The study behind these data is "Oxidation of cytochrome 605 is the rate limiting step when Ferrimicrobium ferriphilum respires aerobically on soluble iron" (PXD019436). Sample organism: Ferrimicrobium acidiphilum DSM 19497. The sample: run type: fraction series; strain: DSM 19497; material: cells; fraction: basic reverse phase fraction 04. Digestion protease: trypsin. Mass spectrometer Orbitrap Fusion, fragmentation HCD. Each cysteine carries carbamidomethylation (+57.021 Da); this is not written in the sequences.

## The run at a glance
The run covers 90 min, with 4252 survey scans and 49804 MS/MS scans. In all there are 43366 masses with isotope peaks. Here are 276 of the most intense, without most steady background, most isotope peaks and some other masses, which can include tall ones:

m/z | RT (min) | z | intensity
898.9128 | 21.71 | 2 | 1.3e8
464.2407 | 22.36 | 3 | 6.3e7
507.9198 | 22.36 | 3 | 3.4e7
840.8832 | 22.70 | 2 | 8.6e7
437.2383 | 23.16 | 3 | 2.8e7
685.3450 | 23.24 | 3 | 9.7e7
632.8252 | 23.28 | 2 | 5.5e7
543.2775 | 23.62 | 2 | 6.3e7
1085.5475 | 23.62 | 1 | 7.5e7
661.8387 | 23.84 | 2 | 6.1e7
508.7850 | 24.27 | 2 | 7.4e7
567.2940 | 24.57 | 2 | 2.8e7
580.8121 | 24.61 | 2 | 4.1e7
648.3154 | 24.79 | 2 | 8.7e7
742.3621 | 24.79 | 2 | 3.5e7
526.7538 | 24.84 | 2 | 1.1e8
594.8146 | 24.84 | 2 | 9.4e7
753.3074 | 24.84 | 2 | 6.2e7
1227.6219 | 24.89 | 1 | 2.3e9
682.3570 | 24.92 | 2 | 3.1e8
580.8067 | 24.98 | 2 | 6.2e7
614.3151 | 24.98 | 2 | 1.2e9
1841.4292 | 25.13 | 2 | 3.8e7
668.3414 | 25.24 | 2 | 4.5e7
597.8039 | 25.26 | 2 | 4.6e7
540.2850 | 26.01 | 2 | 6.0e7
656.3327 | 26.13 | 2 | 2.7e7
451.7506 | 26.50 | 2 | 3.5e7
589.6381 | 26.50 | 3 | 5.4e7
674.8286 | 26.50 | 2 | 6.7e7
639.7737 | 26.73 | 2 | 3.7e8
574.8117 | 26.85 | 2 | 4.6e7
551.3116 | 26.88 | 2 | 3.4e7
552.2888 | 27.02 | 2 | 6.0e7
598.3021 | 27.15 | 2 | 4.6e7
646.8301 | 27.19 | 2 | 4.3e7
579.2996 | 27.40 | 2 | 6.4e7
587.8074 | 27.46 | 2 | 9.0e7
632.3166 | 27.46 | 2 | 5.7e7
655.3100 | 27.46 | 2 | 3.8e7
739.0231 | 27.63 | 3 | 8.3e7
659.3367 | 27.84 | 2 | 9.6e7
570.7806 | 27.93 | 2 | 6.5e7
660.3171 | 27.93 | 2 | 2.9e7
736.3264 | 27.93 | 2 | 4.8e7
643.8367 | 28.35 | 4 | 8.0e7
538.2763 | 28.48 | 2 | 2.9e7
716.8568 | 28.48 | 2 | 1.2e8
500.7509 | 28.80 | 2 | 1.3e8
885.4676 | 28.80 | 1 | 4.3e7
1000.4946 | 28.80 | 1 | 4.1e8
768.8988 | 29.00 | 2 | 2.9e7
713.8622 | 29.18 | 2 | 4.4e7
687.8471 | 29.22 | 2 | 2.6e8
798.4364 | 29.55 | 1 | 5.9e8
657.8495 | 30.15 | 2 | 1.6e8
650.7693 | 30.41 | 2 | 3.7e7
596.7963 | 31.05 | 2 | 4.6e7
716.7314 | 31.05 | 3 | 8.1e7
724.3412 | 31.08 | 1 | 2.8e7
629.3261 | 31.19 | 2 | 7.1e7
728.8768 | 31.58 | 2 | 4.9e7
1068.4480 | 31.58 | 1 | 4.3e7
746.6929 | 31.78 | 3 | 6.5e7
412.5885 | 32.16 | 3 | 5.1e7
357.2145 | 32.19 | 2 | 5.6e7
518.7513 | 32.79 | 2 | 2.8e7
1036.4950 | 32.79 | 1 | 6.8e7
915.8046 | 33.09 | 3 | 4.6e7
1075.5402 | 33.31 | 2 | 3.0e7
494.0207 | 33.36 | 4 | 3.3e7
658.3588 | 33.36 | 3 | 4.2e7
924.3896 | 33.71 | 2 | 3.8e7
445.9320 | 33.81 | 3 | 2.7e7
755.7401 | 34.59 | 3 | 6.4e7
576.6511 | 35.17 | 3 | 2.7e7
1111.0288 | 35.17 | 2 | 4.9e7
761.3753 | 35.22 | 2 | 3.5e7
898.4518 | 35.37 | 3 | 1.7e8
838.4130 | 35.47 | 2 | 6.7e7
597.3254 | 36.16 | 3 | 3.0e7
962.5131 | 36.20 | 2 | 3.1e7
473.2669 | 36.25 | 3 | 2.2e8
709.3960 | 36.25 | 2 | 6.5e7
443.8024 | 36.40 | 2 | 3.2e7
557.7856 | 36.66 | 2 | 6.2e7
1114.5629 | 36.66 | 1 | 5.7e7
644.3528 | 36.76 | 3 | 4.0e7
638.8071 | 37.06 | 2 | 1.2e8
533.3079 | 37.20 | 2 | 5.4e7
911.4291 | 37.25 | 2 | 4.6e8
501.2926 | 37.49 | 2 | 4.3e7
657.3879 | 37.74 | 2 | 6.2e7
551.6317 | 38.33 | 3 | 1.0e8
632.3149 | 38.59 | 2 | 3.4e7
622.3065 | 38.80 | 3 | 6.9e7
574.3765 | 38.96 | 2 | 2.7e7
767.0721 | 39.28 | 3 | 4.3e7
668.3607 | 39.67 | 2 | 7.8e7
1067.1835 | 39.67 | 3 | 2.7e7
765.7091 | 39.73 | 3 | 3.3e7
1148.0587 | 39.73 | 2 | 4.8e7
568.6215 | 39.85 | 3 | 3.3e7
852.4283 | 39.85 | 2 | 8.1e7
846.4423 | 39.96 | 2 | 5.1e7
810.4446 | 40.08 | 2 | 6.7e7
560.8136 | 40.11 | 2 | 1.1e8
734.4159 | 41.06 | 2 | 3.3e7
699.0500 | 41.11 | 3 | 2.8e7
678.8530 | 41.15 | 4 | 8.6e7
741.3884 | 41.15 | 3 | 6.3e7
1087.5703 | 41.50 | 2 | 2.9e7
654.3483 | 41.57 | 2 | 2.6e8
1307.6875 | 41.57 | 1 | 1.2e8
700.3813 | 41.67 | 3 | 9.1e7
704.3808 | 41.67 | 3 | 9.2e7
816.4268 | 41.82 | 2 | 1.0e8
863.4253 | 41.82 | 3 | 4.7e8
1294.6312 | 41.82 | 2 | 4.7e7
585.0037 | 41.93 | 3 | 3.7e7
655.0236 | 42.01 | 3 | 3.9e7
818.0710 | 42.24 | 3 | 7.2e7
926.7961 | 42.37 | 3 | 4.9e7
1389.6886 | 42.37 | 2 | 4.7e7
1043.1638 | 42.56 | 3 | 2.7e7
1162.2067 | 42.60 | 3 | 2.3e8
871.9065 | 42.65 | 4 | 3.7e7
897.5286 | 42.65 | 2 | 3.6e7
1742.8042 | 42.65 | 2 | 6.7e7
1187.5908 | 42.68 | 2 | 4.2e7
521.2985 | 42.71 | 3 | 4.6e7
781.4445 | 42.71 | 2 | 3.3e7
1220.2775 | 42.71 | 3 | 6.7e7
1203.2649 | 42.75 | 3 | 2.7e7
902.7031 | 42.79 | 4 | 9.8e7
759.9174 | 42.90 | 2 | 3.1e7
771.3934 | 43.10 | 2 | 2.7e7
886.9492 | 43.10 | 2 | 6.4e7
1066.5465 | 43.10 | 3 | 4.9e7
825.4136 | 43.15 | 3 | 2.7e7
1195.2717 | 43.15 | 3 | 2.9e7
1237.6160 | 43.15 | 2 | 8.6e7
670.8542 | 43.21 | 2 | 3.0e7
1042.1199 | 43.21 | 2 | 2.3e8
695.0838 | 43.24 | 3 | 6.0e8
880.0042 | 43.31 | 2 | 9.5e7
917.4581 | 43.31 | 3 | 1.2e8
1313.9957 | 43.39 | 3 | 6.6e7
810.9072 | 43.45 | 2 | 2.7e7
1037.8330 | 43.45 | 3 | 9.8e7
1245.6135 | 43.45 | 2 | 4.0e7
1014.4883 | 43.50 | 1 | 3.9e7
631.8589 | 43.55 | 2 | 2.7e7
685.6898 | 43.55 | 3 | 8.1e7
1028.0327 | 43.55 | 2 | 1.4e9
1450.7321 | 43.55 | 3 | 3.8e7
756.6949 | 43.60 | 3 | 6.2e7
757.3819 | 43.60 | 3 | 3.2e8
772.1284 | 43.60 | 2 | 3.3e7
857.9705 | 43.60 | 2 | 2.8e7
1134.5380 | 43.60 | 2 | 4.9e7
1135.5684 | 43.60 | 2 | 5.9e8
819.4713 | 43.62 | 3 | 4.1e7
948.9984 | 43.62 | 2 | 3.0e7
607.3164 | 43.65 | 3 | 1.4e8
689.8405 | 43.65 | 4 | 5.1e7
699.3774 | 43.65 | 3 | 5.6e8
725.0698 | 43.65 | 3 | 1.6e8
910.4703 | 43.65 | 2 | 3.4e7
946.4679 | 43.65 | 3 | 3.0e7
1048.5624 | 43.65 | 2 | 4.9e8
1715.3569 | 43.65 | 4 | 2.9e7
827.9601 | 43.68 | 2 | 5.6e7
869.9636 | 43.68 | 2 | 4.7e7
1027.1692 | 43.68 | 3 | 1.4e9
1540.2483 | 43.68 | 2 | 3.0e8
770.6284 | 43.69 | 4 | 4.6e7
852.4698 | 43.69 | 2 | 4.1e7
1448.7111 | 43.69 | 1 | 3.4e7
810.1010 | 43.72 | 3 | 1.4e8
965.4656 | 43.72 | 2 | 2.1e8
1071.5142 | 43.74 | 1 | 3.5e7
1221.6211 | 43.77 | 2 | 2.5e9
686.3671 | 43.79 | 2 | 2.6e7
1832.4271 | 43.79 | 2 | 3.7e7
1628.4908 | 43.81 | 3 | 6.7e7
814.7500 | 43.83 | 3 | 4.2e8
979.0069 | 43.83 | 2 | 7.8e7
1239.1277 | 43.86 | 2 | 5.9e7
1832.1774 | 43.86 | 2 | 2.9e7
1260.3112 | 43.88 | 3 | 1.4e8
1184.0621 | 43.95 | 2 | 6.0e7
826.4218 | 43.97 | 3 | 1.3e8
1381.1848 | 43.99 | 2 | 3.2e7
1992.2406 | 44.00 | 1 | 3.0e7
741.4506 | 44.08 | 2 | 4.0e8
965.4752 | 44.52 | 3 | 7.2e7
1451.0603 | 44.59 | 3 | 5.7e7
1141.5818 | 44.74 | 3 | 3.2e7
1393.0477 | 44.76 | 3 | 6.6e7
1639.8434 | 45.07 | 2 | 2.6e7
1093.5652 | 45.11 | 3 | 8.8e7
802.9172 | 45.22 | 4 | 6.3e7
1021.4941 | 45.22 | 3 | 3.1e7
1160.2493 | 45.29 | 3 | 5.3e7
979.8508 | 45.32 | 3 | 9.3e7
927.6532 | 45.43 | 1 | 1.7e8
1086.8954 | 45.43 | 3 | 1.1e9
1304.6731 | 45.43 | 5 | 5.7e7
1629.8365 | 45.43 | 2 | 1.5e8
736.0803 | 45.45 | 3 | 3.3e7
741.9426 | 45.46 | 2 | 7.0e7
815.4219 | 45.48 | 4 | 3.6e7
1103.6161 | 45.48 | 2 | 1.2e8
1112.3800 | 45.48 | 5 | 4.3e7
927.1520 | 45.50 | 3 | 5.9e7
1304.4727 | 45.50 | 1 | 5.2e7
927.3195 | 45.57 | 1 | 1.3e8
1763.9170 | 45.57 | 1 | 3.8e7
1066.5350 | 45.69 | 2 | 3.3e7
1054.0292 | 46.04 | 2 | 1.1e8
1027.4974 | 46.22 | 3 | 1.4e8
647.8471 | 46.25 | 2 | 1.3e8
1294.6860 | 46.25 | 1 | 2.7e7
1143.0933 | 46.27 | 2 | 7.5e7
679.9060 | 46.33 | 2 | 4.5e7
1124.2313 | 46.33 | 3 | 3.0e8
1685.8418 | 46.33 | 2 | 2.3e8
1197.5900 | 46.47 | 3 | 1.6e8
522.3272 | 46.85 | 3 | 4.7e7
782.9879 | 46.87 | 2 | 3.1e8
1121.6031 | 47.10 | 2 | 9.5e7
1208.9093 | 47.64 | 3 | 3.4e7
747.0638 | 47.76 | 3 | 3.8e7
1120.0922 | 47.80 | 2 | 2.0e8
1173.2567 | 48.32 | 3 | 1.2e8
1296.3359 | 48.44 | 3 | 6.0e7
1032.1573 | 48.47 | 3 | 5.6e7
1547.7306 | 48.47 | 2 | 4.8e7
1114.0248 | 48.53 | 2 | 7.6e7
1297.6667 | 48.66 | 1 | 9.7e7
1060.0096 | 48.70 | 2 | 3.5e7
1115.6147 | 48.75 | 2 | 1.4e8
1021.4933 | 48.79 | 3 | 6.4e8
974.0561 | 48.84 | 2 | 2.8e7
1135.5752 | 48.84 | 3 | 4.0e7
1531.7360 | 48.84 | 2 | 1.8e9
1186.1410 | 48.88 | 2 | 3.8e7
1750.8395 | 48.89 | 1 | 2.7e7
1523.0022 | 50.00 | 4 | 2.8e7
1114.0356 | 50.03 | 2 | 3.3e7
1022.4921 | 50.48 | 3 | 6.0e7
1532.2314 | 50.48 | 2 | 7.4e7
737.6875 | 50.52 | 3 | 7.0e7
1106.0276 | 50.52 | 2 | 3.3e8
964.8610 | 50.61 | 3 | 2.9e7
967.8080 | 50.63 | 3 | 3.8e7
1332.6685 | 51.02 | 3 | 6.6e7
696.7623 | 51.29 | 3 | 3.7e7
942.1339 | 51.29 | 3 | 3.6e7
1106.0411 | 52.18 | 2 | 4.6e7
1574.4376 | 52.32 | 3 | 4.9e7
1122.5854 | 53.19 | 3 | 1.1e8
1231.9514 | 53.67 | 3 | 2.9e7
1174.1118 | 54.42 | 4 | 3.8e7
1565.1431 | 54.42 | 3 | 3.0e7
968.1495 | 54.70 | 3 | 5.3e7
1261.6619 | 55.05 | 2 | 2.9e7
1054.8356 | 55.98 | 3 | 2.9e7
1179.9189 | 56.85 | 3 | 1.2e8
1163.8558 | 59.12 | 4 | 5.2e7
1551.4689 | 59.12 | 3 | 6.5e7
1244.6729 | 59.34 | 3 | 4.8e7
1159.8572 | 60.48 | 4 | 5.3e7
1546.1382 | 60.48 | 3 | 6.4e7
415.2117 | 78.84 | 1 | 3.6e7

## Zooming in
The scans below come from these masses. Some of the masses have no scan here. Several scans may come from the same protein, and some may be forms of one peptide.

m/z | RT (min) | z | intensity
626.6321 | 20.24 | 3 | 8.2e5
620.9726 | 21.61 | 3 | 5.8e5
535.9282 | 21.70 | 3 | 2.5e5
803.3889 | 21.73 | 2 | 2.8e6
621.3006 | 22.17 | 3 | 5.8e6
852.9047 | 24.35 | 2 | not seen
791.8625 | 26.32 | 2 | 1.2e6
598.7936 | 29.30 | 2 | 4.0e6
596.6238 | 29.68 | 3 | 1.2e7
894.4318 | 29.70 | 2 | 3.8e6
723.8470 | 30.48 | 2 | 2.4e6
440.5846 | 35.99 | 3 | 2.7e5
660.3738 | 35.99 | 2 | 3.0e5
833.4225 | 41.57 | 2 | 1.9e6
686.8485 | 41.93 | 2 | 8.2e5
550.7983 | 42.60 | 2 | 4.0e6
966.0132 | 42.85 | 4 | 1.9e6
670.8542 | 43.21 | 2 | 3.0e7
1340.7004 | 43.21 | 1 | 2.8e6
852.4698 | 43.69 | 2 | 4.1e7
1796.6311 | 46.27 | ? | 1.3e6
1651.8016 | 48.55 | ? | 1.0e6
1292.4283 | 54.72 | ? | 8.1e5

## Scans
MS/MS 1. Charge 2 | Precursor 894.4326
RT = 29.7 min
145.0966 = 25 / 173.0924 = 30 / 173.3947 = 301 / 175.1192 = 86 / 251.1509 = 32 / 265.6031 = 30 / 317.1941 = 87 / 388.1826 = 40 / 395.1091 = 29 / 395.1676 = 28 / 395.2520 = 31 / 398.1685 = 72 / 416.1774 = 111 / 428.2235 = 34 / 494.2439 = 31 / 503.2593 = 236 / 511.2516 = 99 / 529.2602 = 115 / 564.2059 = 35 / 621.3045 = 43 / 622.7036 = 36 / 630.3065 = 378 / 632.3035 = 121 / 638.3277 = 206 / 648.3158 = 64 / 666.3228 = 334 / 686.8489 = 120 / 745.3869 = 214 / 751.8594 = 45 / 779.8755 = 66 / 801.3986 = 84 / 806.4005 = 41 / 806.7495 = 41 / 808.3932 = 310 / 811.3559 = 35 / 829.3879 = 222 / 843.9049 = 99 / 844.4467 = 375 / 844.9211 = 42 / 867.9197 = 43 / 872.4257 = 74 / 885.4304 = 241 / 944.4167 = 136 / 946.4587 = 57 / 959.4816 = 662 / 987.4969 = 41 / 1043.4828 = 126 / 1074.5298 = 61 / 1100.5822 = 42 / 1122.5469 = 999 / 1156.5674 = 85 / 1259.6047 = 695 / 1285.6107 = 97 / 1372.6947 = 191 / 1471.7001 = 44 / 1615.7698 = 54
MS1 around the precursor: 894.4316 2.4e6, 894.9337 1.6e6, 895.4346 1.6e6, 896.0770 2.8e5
Match: TAGGELHYDVLEGEAAR - very high
Protein: D-amino acid dehydrogenase small subunit (dadA, A0A0D8FRL8)
Ions assigned: 1122.55: y10, 1259.60: y11, 959.48: y9, 630.31: y11++, 844.45: y8, 666.32: b7, 808.39: y15++, 885.43: parent-H2O++, 503.26: y5, 829.39: b8, 745.39: y7, 638.33: a7, 1372.69: y12, 944.42: b9, 1043.48: b10, 632.30: y6, 686.85: y12++, 529.26: b6, 416.18: b5, 843.90: y16++, 511.25: b6-H2O, 1285.61: b12, 317.19: y3, 175.12: y1, 1156.57: b11, 398.17: b5-H2O, 779.88: y14++, 648.32: b7-H2O, 1615.77: y15, 621.30: y11-H2O++, 388.18: a5, 428.22: y4-H2O, 251.15: internal-LH, 173.09: b2, 145.10: a2

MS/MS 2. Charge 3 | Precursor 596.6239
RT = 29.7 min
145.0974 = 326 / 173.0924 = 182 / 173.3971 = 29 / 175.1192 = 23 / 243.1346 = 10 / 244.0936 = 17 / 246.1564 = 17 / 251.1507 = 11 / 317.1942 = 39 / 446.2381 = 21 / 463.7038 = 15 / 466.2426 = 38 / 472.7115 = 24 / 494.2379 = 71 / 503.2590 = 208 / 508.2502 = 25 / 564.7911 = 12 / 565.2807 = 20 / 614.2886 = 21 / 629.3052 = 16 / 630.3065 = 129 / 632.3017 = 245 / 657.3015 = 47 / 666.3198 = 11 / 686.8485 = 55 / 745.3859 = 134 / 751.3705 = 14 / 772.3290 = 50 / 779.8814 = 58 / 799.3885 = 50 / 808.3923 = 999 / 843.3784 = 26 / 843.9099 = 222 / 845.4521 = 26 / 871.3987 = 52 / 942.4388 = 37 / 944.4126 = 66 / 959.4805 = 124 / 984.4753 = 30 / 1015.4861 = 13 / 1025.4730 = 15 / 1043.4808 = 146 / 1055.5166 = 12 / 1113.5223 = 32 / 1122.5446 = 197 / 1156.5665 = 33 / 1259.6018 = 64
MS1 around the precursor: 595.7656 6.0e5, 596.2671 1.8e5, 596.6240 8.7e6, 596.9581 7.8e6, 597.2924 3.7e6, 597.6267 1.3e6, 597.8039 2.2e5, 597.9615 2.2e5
The same neutral mass as scan 1, in a different charge state and at about the same time. Recurring here: scan 1's y9, y10, y11, y11++, y12++, y14++, y15++ and y16++.
Match: TAGGELHYDVLEGEAAR - very high
Protein: D-amino acid dehydrogenase small subunit (dadA, A0A0D8FRL8)
Ions assigned: 808.39: y15++, 145.10: a2, 632.30: y6, 843.91: y16++, 503.26: y5, 1122.54: y10, 173.09: b2, 1043.48: b10, 745.39: y7, 630.31: y11++, 959.48: y9, 944.41: b9, 1259.60: y11, 779.88: y14++, 686.85: y12++, 799.39: y15-H2O++, 317.19: y3, 1156.57: b11, 472.71: b9++, 175.12: y1, 614.29: y6-H2O, 446.24: y4, 244.09: internal-GGE, 246.16: y2, 1025.47: b10-H2O, 463.70: b9-H2O++, 751.37: y13++, 1015.49: a10, 666.32: b7, 251.15: internal-LH, 243.13: internal-EL

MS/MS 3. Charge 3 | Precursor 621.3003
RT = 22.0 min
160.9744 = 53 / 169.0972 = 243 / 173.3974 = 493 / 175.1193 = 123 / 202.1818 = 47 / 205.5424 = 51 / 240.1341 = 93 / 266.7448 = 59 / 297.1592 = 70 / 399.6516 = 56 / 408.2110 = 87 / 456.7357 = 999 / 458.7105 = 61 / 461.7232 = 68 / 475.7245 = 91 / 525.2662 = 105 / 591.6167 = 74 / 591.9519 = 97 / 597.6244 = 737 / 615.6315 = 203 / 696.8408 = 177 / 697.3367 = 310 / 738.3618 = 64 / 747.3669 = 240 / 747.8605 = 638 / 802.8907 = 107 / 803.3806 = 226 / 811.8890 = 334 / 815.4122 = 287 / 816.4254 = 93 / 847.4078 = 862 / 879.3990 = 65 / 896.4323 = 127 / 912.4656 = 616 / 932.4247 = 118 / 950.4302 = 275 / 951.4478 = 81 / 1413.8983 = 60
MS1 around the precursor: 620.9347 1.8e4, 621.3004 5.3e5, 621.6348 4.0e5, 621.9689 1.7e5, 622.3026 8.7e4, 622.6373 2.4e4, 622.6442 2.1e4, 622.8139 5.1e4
Match: APAQ(+0.98)TGQASHPPMTPVDR - low; else APAQTGQ(+0.98)ASHPPMTPVDR - very low
The fragments leave the site open.
Protein: Succinate-acetate/proton symporter SatP (satP, A0A0D8FSR3)
Ions assigned, taking the likeliest candidate: 456.74: y8++, 847.41: y16++, 597.62: y17+++, 912.47: y8, 811.89: y15++, 815.41: y7, 950.43: b10, 169.10: b2, 747.37: y14++, 803.38: y15-NH3++, 615.63: parent-NH3+++, 696.84: y13++, 175.12: y1, 932.42: b10-H2O, 802.89: y15-H2O++, 525.27: y9++, 240.13: b3, 475.72: b10++, 408.21: y7++, 738.36: y14-H2O++

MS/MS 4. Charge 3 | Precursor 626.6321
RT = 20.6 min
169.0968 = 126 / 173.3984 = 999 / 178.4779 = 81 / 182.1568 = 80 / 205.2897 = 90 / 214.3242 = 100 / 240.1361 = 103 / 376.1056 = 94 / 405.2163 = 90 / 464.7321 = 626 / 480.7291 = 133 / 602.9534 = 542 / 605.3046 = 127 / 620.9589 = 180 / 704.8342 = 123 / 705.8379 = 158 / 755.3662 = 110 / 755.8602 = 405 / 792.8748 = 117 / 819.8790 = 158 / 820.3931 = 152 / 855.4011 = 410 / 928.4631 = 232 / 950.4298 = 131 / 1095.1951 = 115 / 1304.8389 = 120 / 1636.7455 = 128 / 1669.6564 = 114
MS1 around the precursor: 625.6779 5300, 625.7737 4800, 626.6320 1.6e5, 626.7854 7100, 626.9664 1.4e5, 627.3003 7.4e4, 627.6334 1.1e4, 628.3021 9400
Match: APAQ(+0.98)TGQASHPPM(+15.99)TPVDR - moderate; else APAQTGQ(+0.98)ASHPPM(+15.99)TPVDR - very low
The fragments leave the site open.
Protein: Succinate-acetate/proton symporter SatP (satP, A0A0D8FSR3), if the peptide is right
Ions assigned, taking the likeliest candidate: 464.73: y8++, 602.95: y17+++, 855.40: y16++, 928.46: y8, 620.96: parent-NH3+++, 819.88: y15++, 950.43: b10, 169.10: b2, 704.83: y13++, 755.37: y14++, 240.14: b3

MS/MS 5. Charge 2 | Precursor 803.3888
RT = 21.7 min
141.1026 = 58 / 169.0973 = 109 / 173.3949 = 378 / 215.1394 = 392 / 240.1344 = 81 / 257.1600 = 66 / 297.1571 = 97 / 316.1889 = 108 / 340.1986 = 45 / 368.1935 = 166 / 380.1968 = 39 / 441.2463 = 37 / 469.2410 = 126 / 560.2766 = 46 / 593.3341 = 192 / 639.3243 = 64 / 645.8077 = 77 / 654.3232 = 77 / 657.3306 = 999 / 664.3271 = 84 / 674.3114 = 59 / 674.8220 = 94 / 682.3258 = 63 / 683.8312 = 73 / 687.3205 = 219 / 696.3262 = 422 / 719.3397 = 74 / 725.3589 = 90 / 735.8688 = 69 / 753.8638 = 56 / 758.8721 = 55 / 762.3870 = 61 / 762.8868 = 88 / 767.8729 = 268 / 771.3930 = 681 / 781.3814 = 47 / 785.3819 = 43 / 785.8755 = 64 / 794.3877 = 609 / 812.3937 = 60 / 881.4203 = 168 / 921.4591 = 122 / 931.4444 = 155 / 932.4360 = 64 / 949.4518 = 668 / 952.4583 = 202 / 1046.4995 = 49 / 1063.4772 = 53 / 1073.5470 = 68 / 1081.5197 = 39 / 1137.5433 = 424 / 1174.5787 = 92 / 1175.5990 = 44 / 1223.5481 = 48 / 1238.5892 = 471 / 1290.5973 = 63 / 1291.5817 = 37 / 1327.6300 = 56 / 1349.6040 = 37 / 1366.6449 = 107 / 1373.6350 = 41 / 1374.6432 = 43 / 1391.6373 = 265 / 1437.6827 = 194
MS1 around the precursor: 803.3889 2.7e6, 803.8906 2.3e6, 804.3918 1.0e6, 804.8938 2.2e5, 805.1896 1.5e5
Match: APAQTGQASHPPM(+15.99)TPV - high
Protein: Succinate-acetate/proton symporter SatP (satP, A0A0D8FSR3)
Ions assigned: 657.33: y6, 771.39: parent-CH4SO++, 949.45: b10, 794.39: y7, 1238.59: y12, 1137.54: y11, 696.33: b14++, 215.14: y2, 767.87: y15++, 1391.64: b14, 687.32: b14-H2O++, 952.46: y9, 1437.68: y14, 593.33: y6-CH4SO, 881.42: y8, 368.19: b4, 931.44: b10-H2O, 469.24: b5, 921.46: a10, 169.10: b2, 316.19: y3, 1366.64: y13, 297.16: internal-PAQ, 674.82: y13-H2O++, 725.36: b8, 240.13: b3, 654.32: b7, 645.81: b13++, 719.34: y14++, 683.83: y13++, 735.87: y15-CH4SO++, 1073.55: y11-CH4SO, 639.32: y6-H2O, 932.44: b10-NH3, 1290.60: b13, 812.39: b9, 141.10: a2, 758.87: y15-H2O++, 1046.50: b11, 560.28: y5, 340.20: a4, 1374.64: b14-H2O isotope, 1373.64: b14-H2O, 441.25: a5, 1349.60: y13-NH3

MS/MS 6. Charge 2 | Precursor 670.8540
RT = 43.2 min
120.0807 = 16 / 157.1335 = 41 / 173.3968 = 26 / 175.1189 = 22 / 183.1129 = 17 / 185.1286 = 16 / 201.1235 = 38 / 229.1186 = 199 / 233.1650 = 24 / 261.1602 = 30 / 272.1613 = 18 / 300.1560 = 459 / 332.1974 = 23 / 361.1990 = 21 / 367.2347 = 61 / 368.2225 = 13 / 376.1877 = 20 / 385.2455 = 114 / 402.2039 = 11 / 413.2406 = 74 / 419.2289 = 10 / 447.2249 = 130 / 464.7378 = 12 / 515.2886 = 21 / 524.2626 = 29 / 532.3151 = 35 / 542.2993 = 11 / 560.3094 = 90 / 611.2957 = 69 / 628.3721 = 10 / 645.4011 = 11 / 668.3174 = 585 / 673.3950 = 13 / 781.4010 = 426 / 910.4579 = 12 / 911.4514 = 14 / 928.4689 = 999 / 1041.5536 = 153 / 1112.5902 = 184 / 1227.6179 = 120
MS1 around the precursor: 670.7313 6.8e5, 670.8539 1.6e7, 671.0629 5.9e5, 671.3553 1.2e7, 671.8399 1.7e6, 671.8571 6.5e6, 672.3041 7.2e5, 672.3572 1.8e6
Match: IDAIFLGSYWR - very high
Protein: Uncharacterized protein (FEAC_25880, A0A0D8FQY1)
Ions assigned: 928.47: y7, 668.32: y5, 300.16: b3, 781.40: y6, 229.12: b2, 1112.59: y9, 1041.55: y8, 447.22: internal-DAIF, 1227.62: y10, 385.25: a4, 560.31: b5, 413.24: b4, 611.30: y4, 157.13: internal-AI-CO, 201.12: a2, 532.32: a5, 261.16: internal-IF, 524.26: y3, 233.17: internal-IF-CO, 332.20: internal-AIF, 175.12: y1, 361.20: y2, 272.16: a3, 185.13: internal-AI, 120.08: imm F, 911.45: y7-NH3, 673.40: b6, 464.74: y7++, 910.46: y7-H2O, 542.30: b5-H2O, 645.40: a6

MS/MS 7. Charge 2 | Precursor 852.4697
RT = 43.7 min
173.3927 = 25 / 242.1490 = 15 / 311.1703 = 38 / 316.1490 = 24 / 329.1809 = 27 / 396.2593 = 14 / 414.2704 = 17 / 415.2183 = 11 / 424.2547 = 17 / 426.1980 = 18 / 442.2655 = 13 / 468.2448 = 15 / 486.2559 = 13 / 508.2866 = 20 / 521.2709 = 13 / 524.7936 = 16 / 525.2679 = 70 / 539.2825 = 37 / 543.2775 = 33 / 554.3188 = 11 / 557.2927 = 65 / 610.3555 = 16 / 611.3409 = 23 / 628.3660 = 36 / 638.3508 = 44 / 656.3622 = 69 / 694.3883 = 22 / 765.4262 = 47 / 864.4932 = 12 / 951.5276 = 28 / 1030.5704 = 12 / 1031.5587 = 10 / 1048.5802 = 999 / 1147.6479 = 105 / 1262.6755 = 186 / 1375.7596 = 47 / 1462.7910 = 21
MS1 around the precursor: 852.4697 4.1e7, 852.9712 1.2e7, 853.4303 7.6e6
Match: AGLSLDVPSVASVFVSR - very high
Protein: Transaldolase (tal, A0A0D8FYC5)
Ions assigned: 1048.58: y10, 1262.68: y12, 1147.65: y11, 656.36: b7, 557.29: b6, 1375.76: y13, 765.43: y7, 638.35: b7-H2O, 311.17: b4-H2O, 539.28: b6-H2O, 628.37: a7, 951.53: y9, 329.18: b4, 316.15: internal-SLD, 694.39: y6, 1462.79: y14, 508.29: y4, 414.27: a5, 424.25: b5-H2O, 524.79: y10++, 242.15: b3, 442.27: b5, 864.49: y8, 1030.57: y10-H2O, 415.22: internal-SLDV, 1031.56: y10-NH3

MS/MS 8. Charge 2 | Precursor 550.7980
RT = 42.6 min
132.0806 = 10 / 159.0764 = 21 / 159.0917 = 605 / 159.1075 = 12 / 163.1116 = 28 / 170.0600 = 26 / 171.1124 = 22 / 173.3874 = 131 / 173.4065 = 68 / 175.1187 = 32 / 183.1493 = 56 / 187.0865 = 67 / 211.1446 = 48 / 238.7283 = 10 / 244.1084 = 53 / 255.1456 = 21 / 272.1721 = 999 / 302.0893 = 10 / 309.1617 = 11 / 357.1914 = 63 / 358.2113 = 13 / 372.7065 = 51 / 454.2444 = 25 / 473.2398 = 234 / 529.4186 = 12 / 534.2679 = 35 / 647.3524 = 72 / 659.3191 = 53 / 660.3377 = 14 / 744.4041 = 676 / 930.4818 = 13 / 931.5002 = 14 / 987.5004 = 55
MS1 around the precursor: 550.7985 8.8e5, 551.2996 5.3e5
Match: LGWPLFDPR - very high
Protein: dTDP-glucose 4,6-dehydratase (rfbB, A0A0D8FUD2)
Ions assigned: 272.17: y2, 744.40: y6, 159.09: imm W, 473.24: internal-PLFD, 647.35: y5, 357.19: b3, 183.15: internal-PL-CO, 987.50: y8, 244.11: internal-GW, 372.71: y6++, 211.14: internal-PL, 534.27: y4, 175.12: y1, 454.24: b4, 171.11: b2, 255.15: y2-NH3, 930.48: y7, 358.21: internal-PLF

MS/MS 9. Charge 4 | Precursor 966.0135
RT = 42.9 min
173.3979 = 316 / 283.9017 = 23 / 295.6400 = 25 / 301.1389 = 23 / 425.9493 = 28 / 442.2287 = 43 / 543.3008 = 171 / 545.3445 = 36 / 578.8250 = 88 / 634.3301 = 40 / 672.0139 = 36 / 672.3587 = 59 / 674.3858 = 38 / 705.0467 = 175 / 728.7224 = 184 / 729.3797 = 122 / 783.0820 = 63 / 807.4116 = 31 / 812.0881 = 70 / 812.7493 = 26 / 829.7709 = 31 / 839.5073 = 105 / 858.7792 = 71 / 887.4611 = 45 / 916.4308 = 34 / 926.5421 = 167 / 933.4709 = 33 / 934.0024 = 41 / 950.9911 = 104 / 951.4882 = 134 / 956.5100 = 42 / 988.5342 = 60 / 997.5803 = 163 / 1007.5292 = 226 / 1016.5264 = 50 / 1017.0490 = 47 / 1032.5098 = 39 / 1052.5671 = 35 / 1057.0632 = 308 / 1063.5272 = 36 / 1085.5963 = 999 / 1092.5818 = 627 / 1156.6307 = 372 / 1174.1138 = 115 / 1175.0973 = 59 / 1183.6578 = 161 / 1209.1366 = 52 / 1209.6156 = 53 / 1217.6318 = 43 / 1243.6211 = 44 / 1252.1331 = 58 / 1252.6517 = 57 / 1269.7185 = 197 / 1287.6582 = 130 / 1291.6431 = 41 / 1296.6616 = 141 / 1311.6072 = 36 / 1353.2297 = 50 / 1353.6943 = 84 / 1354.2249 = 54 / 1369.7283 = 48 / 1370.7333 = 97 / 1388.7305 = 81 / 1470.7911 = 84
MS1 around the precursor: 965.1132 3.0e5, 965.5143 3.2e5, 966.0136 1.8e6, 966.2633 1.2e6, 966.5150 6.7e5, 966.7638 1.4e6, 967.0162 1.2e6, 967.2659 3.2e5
Match: LLGADVFLGHDGAHIQGAQLVAYSSAIAPTNVELVASR - high
Protein: UDP-N-acetylmuramate--L-alanine ligase (murC2, A0A0D8FTN4)
Ions assigned: 1085.60: y10, 1092.58: b22++, 1156.63: y11, 1057.06: b21++, 1007.53: b20++, 1269.72: y12, 728.72: b22+++, 705.05: b21+++, 543.30: y10++, 1296.66: b26++, 951.49: b19++ isotope, 1287.66: b26-H2O++, 1174.11: b23++, 950.99: b19++, 578.83: y11++, 1353.69: y27-NH3++, 1388.73: b28++, 812.09: b24+++, 783.08: b23+++, 988.53: y9, 1252.13: b25-H2O++, 1252.65: b25-NH3++, 1209.14: b24-NH3++, 1353.23: b27++, 1217.63: b24++, 634.33: b19+++, 674.39: y6, 672.01: b20+++, 545.34: y5

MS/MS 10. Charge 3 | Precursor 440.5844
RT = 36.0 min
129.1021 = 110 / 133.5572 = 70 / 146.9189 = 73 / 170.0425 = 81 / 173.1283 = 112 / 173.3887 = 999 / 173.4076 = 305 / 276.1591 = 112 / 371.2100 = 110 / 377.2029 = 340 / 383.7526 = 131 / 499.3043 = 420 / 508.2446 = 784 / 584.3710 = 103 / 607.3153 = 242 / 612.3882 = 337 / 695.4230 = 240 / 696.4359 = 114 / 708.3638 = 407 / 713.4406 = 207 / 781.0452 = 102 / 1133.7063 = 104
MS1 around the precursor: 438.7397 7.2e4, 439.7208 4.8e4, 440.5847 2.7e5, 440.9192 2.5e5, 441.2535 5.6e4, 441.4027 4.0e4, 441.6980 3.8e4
Match: KLWALTVMTEK - very high
Protein: Pyridoxamine 5'-phosphate oxidase (FEAC_23450, A0A0D8FS44)
Ions assigned: 508.24: y4, 499.30: b4, 708.36: y6, 377.20: y3, 612.39: b5, 607.32: y5, 695.42: b6-H2O, 713.44: b6, 276.16: y2, 371.21: internal-LWA, 129.10: y1-H2O

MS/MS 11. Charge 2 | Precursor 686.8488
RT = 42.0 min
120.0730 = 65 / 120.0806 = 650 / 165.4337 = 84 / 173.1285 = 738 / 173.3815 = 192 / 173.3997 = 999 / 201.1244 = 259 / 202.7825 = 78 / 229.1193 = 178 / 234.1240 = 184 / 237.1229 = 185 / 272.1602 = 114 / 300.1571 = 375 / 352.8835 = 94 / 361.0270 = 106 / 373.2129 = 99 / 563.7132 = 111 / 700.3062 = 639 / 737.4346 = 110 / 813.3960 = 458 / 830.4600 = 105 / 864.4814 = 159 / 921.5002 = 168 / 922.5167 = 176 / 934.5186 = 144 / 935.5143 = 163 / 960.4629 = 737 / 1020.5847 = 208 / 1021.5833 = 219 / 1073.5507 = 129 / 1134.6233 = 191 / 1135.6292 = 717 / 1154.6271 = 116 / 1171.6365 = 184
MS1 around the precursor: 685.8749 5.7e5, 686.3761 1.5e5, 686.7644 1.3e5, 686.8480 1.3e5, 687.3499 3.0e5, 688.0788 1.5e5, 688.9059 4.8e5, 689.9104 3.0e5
Compared with scan 6, this peptide measures about 31.99 Da heavier. Recurring here: that scan's b2 and b3. Shifted by that mass: scan 6's y5 to 700.31, y6 to 813.40, y7 to 960.46, y8 to 1073.55.
Match: IDAIFLGSYW(+31.99)R - high
Protein: Uncharacterized protein (FEAC_25880, A0A0D8FQY1)
Ions assigned: 960.46: y7, 120.08: imm F, 700.31: y5, 813.40: y6, 300.16: b3, 201.12: a2, 229.12: b2, 1073.55: y8, 272.16: a3

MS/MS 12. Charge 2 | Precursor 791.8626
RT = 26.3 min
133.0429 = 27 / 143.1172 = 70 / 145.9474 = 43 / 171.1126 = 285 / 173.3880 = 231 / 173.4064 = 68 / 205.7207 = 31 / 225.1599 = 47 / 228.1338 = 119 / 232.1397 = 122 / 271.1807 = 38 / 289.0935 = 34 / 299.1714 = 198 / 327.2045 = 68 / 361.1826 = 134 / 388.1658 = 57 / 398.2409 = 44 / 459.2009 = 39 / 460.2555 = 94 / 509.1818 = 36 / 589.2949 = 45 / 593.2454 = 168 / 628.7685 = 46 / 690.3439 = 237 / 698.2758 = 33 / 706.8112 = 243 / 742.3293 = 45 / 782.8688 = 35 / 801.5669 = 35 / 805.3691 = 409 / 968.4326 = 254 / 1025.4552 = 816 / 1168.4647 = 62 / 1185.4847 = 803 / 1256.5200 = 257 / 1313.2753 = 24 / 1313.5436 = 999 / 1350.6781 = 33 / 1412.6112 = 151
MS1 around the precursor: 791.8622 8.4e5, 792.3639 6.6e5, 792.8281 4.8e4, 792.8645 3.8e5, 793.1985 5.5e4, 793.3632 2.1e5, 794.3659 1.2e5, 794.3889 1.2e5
Match: VAVGACGYDTEVQ(+0.98)GR - very high
Protein: dTDP-glucose 4,6-dehydratase (rfbB, A0A0D8FUD2)
Ions assigned: 1313.54: y12, 1025.46: y9, 1185.48: y10, 805.37: y7, 171.11: b2, 1256.52: y11, 968.43: y8, 706.81: y13++, 690.34: y6, 299.17: internal-AVGA, 593.25: y10++, 1412.61: y13, 361.18: y3, 232.14: y2, 228.13: internal-AVG, 460.26: y4, 143.12: a2, 327.20: b4, 1168.46: y10-NH3, 388.17: internal-VGAC, 628.77: y11++, 742.33: y14++, 589.29: y5, 398.24: b5, 133.04: imm C(cam)

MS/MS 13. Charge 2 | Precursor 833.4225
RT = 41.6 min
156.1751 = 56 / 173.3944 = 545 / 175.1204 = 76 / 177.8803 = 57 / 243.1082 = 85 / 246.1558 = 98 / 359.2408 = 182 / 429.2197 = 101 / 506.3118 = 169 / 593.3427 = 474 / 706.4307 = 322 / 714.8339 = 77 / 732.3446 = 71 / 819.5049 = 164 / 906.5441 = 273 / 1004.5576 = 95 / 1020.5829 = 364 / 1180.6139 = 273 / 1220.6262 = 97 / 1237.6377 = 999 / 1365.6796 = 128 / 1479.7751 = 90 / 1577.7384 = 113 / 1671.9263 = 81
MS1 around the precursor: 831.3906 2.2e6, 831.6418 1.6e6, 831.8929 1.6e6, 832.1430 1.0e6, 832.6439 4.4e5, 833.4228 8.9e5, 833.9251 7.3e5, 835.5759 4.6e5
Match: VSNQGCNSLLSFLAR - very high
Protein: Dihydroorotate dehydrogenase (pyrDB, A0A0D8FTT5)
Ions assigned: 1237.64: y11, 593.34: y5, 1020.58: y9, 706.43: y6, 906.54: y8, 1180.61: y10, 359.24: y3, 506.31: y4, 819.50: y7, 1365.68: y12, 246.16: y2, 1220.63: y11-NH3, 243.11: internal-NQ, 175.12: y1

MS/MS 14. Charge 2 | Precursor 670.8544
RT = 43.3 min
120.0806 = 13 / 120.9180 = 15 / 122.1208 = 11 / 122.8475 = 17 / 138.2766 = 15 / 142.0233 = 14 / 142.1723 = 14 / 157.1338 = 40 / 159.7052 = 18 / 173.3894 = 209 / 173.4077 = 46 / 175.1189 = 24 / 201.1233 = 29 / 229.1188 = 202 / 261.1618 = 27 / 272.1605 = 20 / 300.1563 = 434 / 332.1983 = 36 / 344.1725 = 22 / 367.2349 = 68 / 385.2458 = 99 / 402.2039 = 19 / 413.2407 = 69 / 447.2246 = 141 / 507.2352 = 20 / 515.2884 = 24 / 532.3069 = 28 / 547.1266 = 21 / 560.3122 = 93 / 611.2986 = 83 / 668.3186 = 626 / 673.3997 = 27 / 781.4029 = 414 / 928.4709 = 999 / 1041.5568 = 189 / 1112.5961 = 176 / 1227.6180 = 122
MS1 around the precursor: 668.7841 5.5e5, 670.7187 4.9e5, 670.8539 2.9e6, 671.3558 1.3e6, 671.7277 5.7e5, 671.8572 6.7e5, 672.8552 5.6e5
Same precursor as scan 6 and at about the same time. The peaks in common include that scan's y1, y4, y5, y6, y7, y8, y9 and y10.
Match: IDAIFLGSYWR - very high
Protein: Uncharacterized protein (FEAC_25880, A0A0D8FQY1)
Ions assigned: 928.47: y7, 668.32: y5, 300.16: b3, 781.40: y6, 229.12: b2, 1041.56: y8, 1112.60: y9, 447.22: internal-DAIF, 1227.62: y10, 385.25: a4, 560.31: b5, 611.30: y4, 413.24: b4, 332.20: internal-AIF, 201.12: a2, 673.40: b6, 261.16: internal-IF, 175.12: y1, 344.17: y2-NH3, 507.24: y3-NH3, 272.16: a3, 120.08: imm F

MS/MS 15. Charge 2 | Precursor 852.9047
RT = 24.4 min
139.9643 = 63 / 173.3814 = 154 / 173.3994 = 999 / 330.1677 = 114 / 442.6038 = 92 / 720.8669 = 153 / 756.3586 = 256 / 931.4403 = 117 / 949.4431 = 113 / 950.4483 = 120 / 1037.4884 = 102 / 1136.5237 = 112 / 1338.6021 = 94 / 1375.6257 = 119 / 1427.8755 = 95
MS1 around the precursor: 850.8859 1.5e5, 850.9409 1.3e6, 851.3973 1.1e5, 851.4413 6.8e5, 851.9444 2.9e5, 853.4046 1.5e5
Match: APAQTGQASHPPMTPVD - low
Protein: Succinate-acetate/proton symporter SatP (satP, A0A0D8FSR3), if the peptide is right
Ions assigned: 756.36: y7, 950.45: b10 isotope, 1375.63: b14, 931.44: b10-H2O, 330.17: y3, 949.44: b10

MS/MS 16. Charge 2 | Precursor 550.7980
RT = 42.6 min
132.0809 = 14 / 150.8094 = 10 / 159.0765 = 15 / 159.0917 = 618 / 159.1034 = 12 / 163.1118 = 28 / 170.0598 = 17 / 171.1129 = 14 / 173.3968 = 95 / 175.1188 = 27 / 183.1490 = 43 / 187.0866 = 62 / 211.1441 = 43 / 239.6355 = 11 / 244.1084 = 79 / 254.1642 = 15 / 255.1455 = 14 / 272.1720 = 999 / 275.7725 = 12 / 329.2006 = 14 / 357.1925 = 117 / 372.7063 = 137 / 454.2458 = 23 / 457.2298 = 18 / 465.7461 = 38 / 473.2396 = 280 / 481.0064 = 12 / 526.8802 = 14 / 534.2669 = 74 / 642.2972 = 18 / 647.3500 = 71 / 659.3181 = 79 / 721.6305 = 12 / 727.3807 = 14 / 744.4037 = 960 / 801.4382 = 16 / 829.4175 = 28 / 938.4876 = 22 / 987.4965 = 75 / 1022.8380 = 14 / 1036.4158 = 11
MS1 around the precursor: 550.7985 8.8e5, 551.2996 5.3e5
The same precursor as scan 8 and at about the same time. The peaks in common include scan 8's b4, y1, y2, y4, y5, y6, y6++ and y8.
Match: LGWPLFDPR - very high
Protein: dTDP-glucose 4,6-dehydratase (rfbB, A0A0D8FUD2)
Ions assigned: 272.17: y2, 744.40: y6, 159.09: imm W, 473.24: internal-PLFD, 372.71: y6++, 357.19: b3, 244.11: internal-GW, 987.50: y8, 534.27: y4, 647.35: y5, 183.15: internal-PL-CO, 211.14: internal-PL, 465.75: y7++, 829.42: b7, 175.12: y1, 454.25: b4, 457.23: y7-NH3++, 329.20: a3, 255.15: y2-NH3, 171.11: b2, 727.38: y6-NH3

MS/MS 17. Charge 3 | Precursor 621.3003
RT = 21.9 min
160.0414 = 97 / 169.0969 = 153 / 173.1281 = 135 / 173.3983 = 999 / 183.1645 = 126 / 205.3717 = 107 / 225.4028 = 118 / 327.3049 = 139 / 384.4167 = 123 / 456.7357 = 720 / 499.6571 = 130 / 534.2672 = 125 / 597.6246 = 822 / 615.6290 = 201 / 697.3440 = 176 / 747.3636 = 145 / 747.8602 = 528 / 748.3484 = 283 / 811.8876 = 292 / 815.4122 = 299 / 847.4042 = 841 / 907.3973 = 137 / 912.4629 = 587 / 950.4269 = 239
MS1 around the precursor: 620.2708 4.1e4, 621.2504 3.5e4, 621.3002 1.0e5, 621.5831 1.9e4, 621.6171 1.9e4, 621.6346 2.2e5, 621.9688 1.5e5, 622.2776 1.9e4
Against scan 5, this peptide measures about 256.12 Da heavier. Shared peaks include that scan's b2. Moved by the same mass, divided by the ion's charge: scan 5's y13++ to 811.89 (y15++ here), y14++ to 847.40 (y16++ here).
Match: APAQTGQ(+0.98)ASHPPMTPVDR - moderate; else APAQ(+0.98)TGQASHPPMTPVDR - very low
The fragments leave the site open.
Protein: Succinate-acetate/proton symporter SatP (satP, A0A0D8FSR3)
Ions assigned, taking the likeliest candidate: 847.40: y16++, 597.62: y17+++, 456.74: y8++, 912.46: y8, 747.86: y14++, 815.41: y7, 811.89: y15++, 950.43: b10, 615.63: parent-NH3+++, 169.10: b2

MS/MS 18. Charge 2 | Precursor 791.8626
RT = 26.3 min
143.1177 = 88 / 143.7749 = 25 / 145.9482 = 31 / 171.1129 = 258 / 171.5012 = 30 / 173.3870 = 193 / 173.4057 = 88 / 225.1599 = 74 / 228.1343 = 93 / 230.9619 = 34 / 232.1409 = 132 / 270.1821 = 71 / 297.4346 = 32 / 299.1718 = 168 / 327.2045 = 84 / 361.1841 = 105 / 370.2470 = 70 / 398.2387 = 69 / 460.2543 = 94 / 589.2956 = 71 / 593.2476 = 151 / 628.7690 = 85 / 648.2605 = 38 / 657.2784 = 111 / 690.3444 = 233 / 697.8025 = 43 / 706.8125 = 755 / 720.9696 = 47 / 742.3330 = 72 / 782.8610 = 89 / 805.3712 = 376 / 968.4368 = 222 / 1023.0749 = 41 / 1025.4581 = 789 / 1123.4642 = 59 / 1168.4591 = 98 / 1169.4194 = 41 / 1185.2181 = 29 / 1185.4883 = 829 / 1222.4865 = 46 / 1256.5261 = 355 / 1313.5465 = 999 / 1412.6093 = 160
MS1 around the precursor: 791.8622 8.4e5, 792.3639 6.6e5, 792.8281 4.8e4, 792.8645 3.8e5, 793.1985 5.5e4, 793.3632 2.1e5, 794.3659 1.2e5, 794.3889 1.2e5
Same precursor as scan 12 and at about the same time. Shared peaks include that scan's y10, y10++, y11, y11++, y12, y13, y13++ and y14++.
Match: VAVGACGYDTEVQ(+0.98)GR - very high
Protein: dTDP-glucose 4,6-dehydratase (rfbB, A0A0D8FUD2)
Ions assigned: 1313.55: y12, 1185.49: y10, 1025.46: y9, 706.81: y13++, 805.37: y7, 1256.53: y11, 171.11: b2, 690.34: y6, 968.44: y8, 299.17: internal-AVGA, 1412.61: y13, 593.25: y10++, 232.14: y2, 657.28: y12++, 361.18: y3, 1168.46: y10-NH3, 460.25: y4, 228.13: internal-AVG, 782.86: parent-H2O++, 143.12: a2, 628.77: y11++, 327.20: b4, 742.33: y14++, 589.30: y5, 270.18: b3, 370.25: a5, 398.24: b5, 697.80: y13-H2O++

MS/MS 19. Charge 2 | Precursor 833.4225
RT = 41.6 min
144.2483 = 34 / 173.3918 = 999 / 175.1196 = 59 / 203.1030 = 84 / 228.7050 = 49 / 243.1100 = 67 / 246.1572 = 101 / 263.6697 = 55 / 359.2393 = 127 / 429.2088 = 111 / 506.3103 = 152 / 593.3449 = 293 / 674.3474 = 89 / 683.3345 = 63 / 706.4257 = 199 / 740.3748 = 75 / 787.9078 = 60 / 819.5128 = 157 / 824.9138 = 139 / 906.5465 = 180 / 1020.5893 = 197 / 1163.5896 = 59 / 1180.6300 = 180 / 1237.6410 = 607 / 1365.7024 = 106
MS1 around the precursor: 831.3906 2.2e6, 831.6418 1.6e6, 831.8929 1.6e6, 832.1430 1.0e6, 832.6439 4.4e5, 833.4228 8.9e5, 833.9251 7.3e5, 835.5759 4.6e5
Same precursor as scan 13 and at about the same time. Recurring here: scan 13's y5, y6, y7, y8, y9, y10, y11 and y12.
Match: VSNQGCNSLLSFLAR - very high
Protein: Dihydroorotate dehydrogenase (pyrDB, A0A0D8FTT5)
Ions assigned: 1237.64: y11, 593.34: y5, 706.43: y6, 1020.59: y9, 906.55: y8, 1180.63: y10, 819.51: y7, 506.31: y4, 824.91: parent-NH3++, 359.24: y3, 429.21: b4, 1365.70: y12, 246.16: y2, 674.35: y12-H2O++, 740.37: y13++, 243.11: internal-NQ, 1163.59: y10-NH3, 175.12: y1

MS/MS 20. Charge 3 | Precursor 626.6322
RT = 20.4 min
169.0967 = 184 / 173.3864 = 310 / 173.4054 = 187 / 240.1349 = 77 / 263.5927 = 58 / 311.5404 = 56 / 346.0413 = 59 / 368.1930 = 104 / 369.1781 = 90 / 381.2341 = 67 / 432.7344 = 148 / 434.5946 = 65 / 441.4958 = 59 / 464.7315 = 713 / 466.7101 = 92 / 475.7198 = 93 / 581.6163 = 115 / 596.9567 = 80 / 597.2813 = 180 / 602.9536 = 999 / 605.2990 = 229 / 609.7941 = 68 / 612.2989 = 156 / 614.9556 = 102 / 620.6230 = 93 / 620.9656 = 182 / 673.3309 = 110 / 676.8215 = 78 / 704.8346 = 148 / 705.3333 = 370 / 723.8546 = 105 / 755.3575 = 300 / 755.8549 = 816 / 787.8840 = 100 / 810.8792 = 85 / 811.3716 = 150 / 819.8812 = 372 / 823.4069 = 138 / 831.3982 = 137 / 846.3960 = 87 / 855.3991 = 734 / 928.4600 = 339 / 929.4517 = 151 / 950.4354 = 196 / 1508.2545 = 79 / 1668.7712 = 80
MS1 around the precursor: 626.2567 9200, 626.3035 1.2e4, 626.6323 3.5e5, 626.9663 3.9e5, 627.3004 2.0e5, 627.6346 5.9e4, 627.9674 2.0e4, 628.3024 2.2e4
Compared with scan 5, this peptide measures about 272.11 Da heavier. Recurring here: that scan's b2, b3 and b4. Shifted by that mass, divided by the ion's charge: scan 5's y13++ to 819.88 (y15++ here), y14++ to 855.40 (y16++ here).
Match: APAQTGQ(+0.98)ASHPPM(+15.99)TPVDR - moderate; else APAQ(+0.98)TGQASHPPM(+15.99)TPVDR - very low
The fragments leave the site open.
Protein: Succinate-acetate/proton symporter SatP (satP, A0A0D8FSR3)
Ions assigned, taking the likeliest candidate: 602.95: y17+++, 755.85: y14++, 855.40: y16++, 464.73: y8++, 819.88: y15++, 705.33: y13++, 928.46: y8, 605.30: parent-CH4SO+++, 950.44: b10, 169.10: b2, 620.97: parent-NH3+++, 612.30: y11++, 811.37: y15-NH3++, 432.73: y8-CH4SO++, 823.41: y16-CH4SO++, 831.40: y7, 673.33: y13-CH4SO++, 723.85: y14-CH4SO++, 368.19: b4, 787.88: y15-CH4SO++, 620.62: parent-H2O+++, 475.72: b10++, 466.71: b10-H2O++, 846.40: y16-H2O++, 810.88: y15-H2O++, 676.82: y12++, 240.13: b3

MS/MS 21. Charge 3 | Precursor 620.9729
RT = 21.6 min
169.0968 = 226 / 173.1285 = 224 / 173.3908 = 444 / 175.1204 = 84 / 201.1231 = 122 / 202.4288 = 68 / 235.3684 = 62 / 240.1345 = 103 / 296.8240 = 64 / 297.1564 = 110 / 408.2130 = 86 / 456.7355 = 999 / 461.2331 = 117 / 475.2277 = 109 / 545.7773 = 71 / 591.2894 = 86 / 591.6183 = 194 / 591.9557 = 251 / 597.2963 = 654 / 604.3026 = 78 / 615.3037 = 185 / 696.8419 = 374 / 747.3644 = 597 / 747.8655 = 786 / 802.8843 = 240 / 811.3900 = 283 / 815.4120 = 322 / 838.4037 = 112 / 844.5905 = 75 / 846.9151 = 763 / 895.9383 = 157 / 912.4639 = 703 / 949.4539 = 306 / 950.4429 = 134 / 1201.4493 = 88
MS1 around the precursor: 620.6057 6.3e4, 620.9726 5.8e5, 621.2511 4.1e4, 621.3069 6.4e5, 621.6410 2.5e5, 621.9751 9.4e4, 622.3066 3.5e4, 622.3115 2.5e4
Compared with scan 5, the neutral mass is about 255.13 Da heavier. Shared peaks include scan 5's b2, b3 and b10. Shifted by that mass, divided by the ion's charge: that scan's y5 to 815.41 (y7 here), y6 to 912.46 (y8 here), y13++ to 811.39 (y15++ here), y14++ to 846.92 (y16++ here).
Match: APAQTGQASHPPMTPVDR - high
Protein: Succinate-acetate/proton symporter SatP (satP, A0A0D8FSR3)
Ions assigned: 456.74: y8++, 747.87: y14++ isotope, 846.92: y16++, 912.46: y8, 597.30: y17+++, 747.36: y14++, 696.84: y13++, 815.41: y7, 949.45: b10, 811.39: y15++, 802.88: y15-NH3++, 169.10: b2, 615.30: parent-NH3+++, 838.40: y16-NH3++, 297.16: internal-PAQ, 475.23: b10++, 240.13: b3, 408.21: y7++, 175.12: y1, 604.30: y11++

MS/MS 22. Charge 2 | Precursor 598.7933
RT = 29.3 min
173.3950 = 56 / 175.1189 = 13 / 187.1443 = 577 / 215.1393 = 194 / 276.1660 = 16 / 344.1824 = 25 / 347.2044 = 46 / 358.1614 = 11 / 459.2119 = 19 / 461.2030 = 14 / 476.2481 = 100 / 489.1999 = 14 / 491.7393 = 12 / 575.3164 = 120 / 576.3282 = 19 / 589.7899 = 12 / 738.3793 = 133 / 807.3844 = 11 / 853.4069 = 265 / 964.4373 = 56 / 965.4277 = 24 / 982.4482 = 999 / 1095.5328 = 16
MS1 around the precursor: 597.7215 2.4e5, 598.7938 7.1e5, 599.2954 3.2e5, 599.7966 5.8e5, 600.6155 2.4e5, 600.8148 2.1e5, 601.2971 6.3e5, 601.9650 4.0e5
Match: TIEDYVEATR - very high
Protein: Dihydroorotate dehydrogenase (pyrDB, A0A0D8FTT5)
Ions assigned: 982.45: y8, 187.14: a2, 853.41: y7, 215.14: b2, 738.38: y6, 575.32: y5, 476.25: y4, 964.44: y8-H2O, 347.20: y3, 344.18: b3, 965.43: y8-NH3, 459.21: b4, 1095.53: y9, 276.17: y2, 175.12: y1, 589.79: parent-H2O++, 358.16: internal-IED

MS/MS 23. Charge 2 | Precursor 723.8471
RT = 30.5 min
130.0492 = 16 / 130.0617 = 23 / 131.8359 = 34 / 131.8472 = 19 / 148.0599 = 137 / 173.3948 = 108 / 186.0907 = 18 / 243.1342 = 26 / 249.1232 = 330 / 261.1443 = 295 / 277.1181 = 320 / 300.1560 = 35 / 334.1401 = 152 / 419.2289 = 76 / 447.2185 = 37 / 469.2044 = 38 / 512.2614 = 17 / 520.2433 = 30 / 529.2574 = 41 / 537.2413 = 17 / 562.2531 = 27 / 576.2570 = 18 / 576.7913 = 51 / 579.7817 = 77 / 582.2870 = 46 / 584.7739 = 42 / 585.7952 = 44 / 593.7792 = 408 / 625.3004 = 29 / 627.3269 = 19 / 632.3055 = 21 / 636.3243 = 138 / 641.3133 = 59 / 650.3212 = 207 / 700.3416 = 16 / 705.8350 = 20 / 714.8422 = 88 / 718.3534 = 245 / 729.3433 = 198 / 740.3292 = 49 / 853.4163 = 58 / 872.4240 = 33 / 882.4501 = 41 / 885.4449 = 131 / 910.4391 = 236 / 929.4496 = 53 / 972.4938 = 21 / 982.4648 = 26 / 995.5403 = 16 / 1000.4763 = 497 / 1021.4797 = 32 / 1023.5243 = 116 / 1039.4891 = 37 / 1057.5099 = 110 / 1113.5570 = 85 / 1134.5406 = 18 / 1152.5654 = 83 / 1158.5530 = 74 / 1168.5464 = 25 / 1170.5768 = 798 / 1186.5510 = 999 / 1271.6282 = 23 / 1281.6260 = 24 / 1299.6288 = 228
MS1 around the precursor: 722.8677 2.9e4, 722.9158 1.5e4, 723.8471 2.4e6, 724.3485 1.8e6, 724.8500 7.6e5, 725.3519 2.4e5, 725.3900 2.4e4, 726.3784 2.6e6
Match: FEGLDRPGGAGELE - very high
Protein: Dihydroorotate dehydrogenase (pyrDB, A0A0D8FTT5)
Ions assigned: 1186.55: b12, 1170.58: y12, 593.78: b12++, 249.12: a2, 277.12: b2, 261.14: y2, 718.35: b6, 1299.63: b13, 650.32: b13++, 729.34: y8, 334.14: b3, 148.06: y1, 885.44: y9, 1057.51: b11, 714.84: parent-H2O++, 1113.56: y11, 1152.57: y12-H2O, 1158.55: a12, 641.31: b13-H2O++, 929.45: b9, 576.79: y12-H2O++, 585.80: y12++, 584.77: b12-H2O++, 529.26: b11++, 469.20: internal-PGGAGE, 1039.49: b11-H2O, 300.16: internal-EGL, 872.42: b8, 562.25: b5, 243.13: y2-H2O, 1168.55: b12-H2O, 1281.63: b13-H2O, 130.05: y1-H2O, 700.34: b6-H2O

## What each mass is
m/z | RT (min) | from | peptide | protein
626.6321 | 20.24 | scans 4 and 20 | APAQTGQ(+0.98)ASHPPM(+15.99)TPVDR (site uncertain) | satP
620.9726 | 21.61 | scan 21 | APAQTGQASHPPMTPVDR | satP
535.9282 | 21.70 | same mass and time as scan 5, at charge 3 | APAQTGQASHPPM(+15.99)TPV | satP
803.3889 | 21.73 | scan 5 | APAQTGQASHPPM(+15.99)TPV | satP
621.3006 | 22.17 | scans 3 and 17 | APAQTGQ(+0.98)ASHPPMTPVDR (site uncertain) | satP
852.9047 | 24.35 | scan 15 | APAQTGQASHPPMTPVD (uncertain) | satP, if the peptide is right
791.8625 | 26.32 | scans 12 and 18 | VAVGACGYDTEVQ(+0.98)GR | rfbB
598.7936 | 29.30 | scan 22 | TIEDYVEATR | pyrDB
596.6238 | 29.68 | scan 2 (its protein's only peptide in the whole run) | TAGGELHYDVLEGEAAR | dadA (rests on one peptide)
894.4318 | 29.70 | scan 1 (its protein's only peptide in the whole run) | TAGGELHYDVLEGEAAR | dadA (rests on one peptide)
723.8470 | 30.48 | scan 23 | FEGLDRPGGAGELE | pyrDB
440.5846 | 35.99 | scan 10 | KLWALTVMTEK | Pyridoxamine 5'-phosphate oxidase (A0A0D8FS44)
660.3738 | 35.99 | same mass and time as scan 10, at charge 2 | KLWALTVMTEK | Pyridoxamine 5'-phosphate oxidase (A0A0D8FS44)
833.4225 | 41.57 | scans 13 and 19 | VSNQGCNSLLSFLAR | pyrDB
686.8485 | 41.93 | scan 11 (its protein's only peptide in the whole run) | IDAIFLGSYW(+31.99)R | Uncharacterized protein (A0A0D8FQY1) (rests on one peptide)
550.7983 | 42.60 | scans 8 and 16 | LGWPLFDPR | rfbB
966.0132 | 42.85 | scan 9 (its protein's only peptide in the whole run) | LLGADVFLGHDGAHIQGAQLVAYSSAIAPTNVELVASR | murC2 (rests on one peptide)
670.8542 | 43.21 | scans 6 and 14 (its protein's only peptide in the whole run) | IDAIFLGSYWR | Uncharacterized protein (A0A0D8FQY1) (rests on one peptide)
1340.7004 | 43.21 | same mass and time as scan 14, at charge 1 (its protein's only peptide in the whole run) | IDAIFLGSYWR | Uncharacterized protein (A0A0D8FQY1) (rests on one peptide)
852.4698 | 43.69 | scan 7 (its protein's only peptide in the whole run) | AGLSLDVPSVASVFVSR | tal (rests on one peptide)
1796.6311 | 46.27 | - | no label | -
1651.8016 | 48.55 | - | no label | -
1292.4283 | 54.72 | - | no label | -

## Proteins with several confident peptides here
- Scans 3, 5, 17, 20 and 21: 2 peptides of Succinate-acetate/proton symporter SatP (satP, A0A0D8FSR3). These scans cover residues 194-211 of its 211 residues. Scans 4 and 15 may belong here too.
- Scans 8, 12, 16 and 18: 2 peptides of dTDP-glucose 4,6-dehydratase (rfbB, A0A0D8FUD2). These scans cover residues 45-53 and 270-284 of its 330 residues.
- Scans 13, 19, 22 and 23: 3 peptides of Dihydroorotate dehydrogenase (pyrDB, A0A0D8FTT5). These scans cover residues 106-115 and 289-317 of its 317 residues.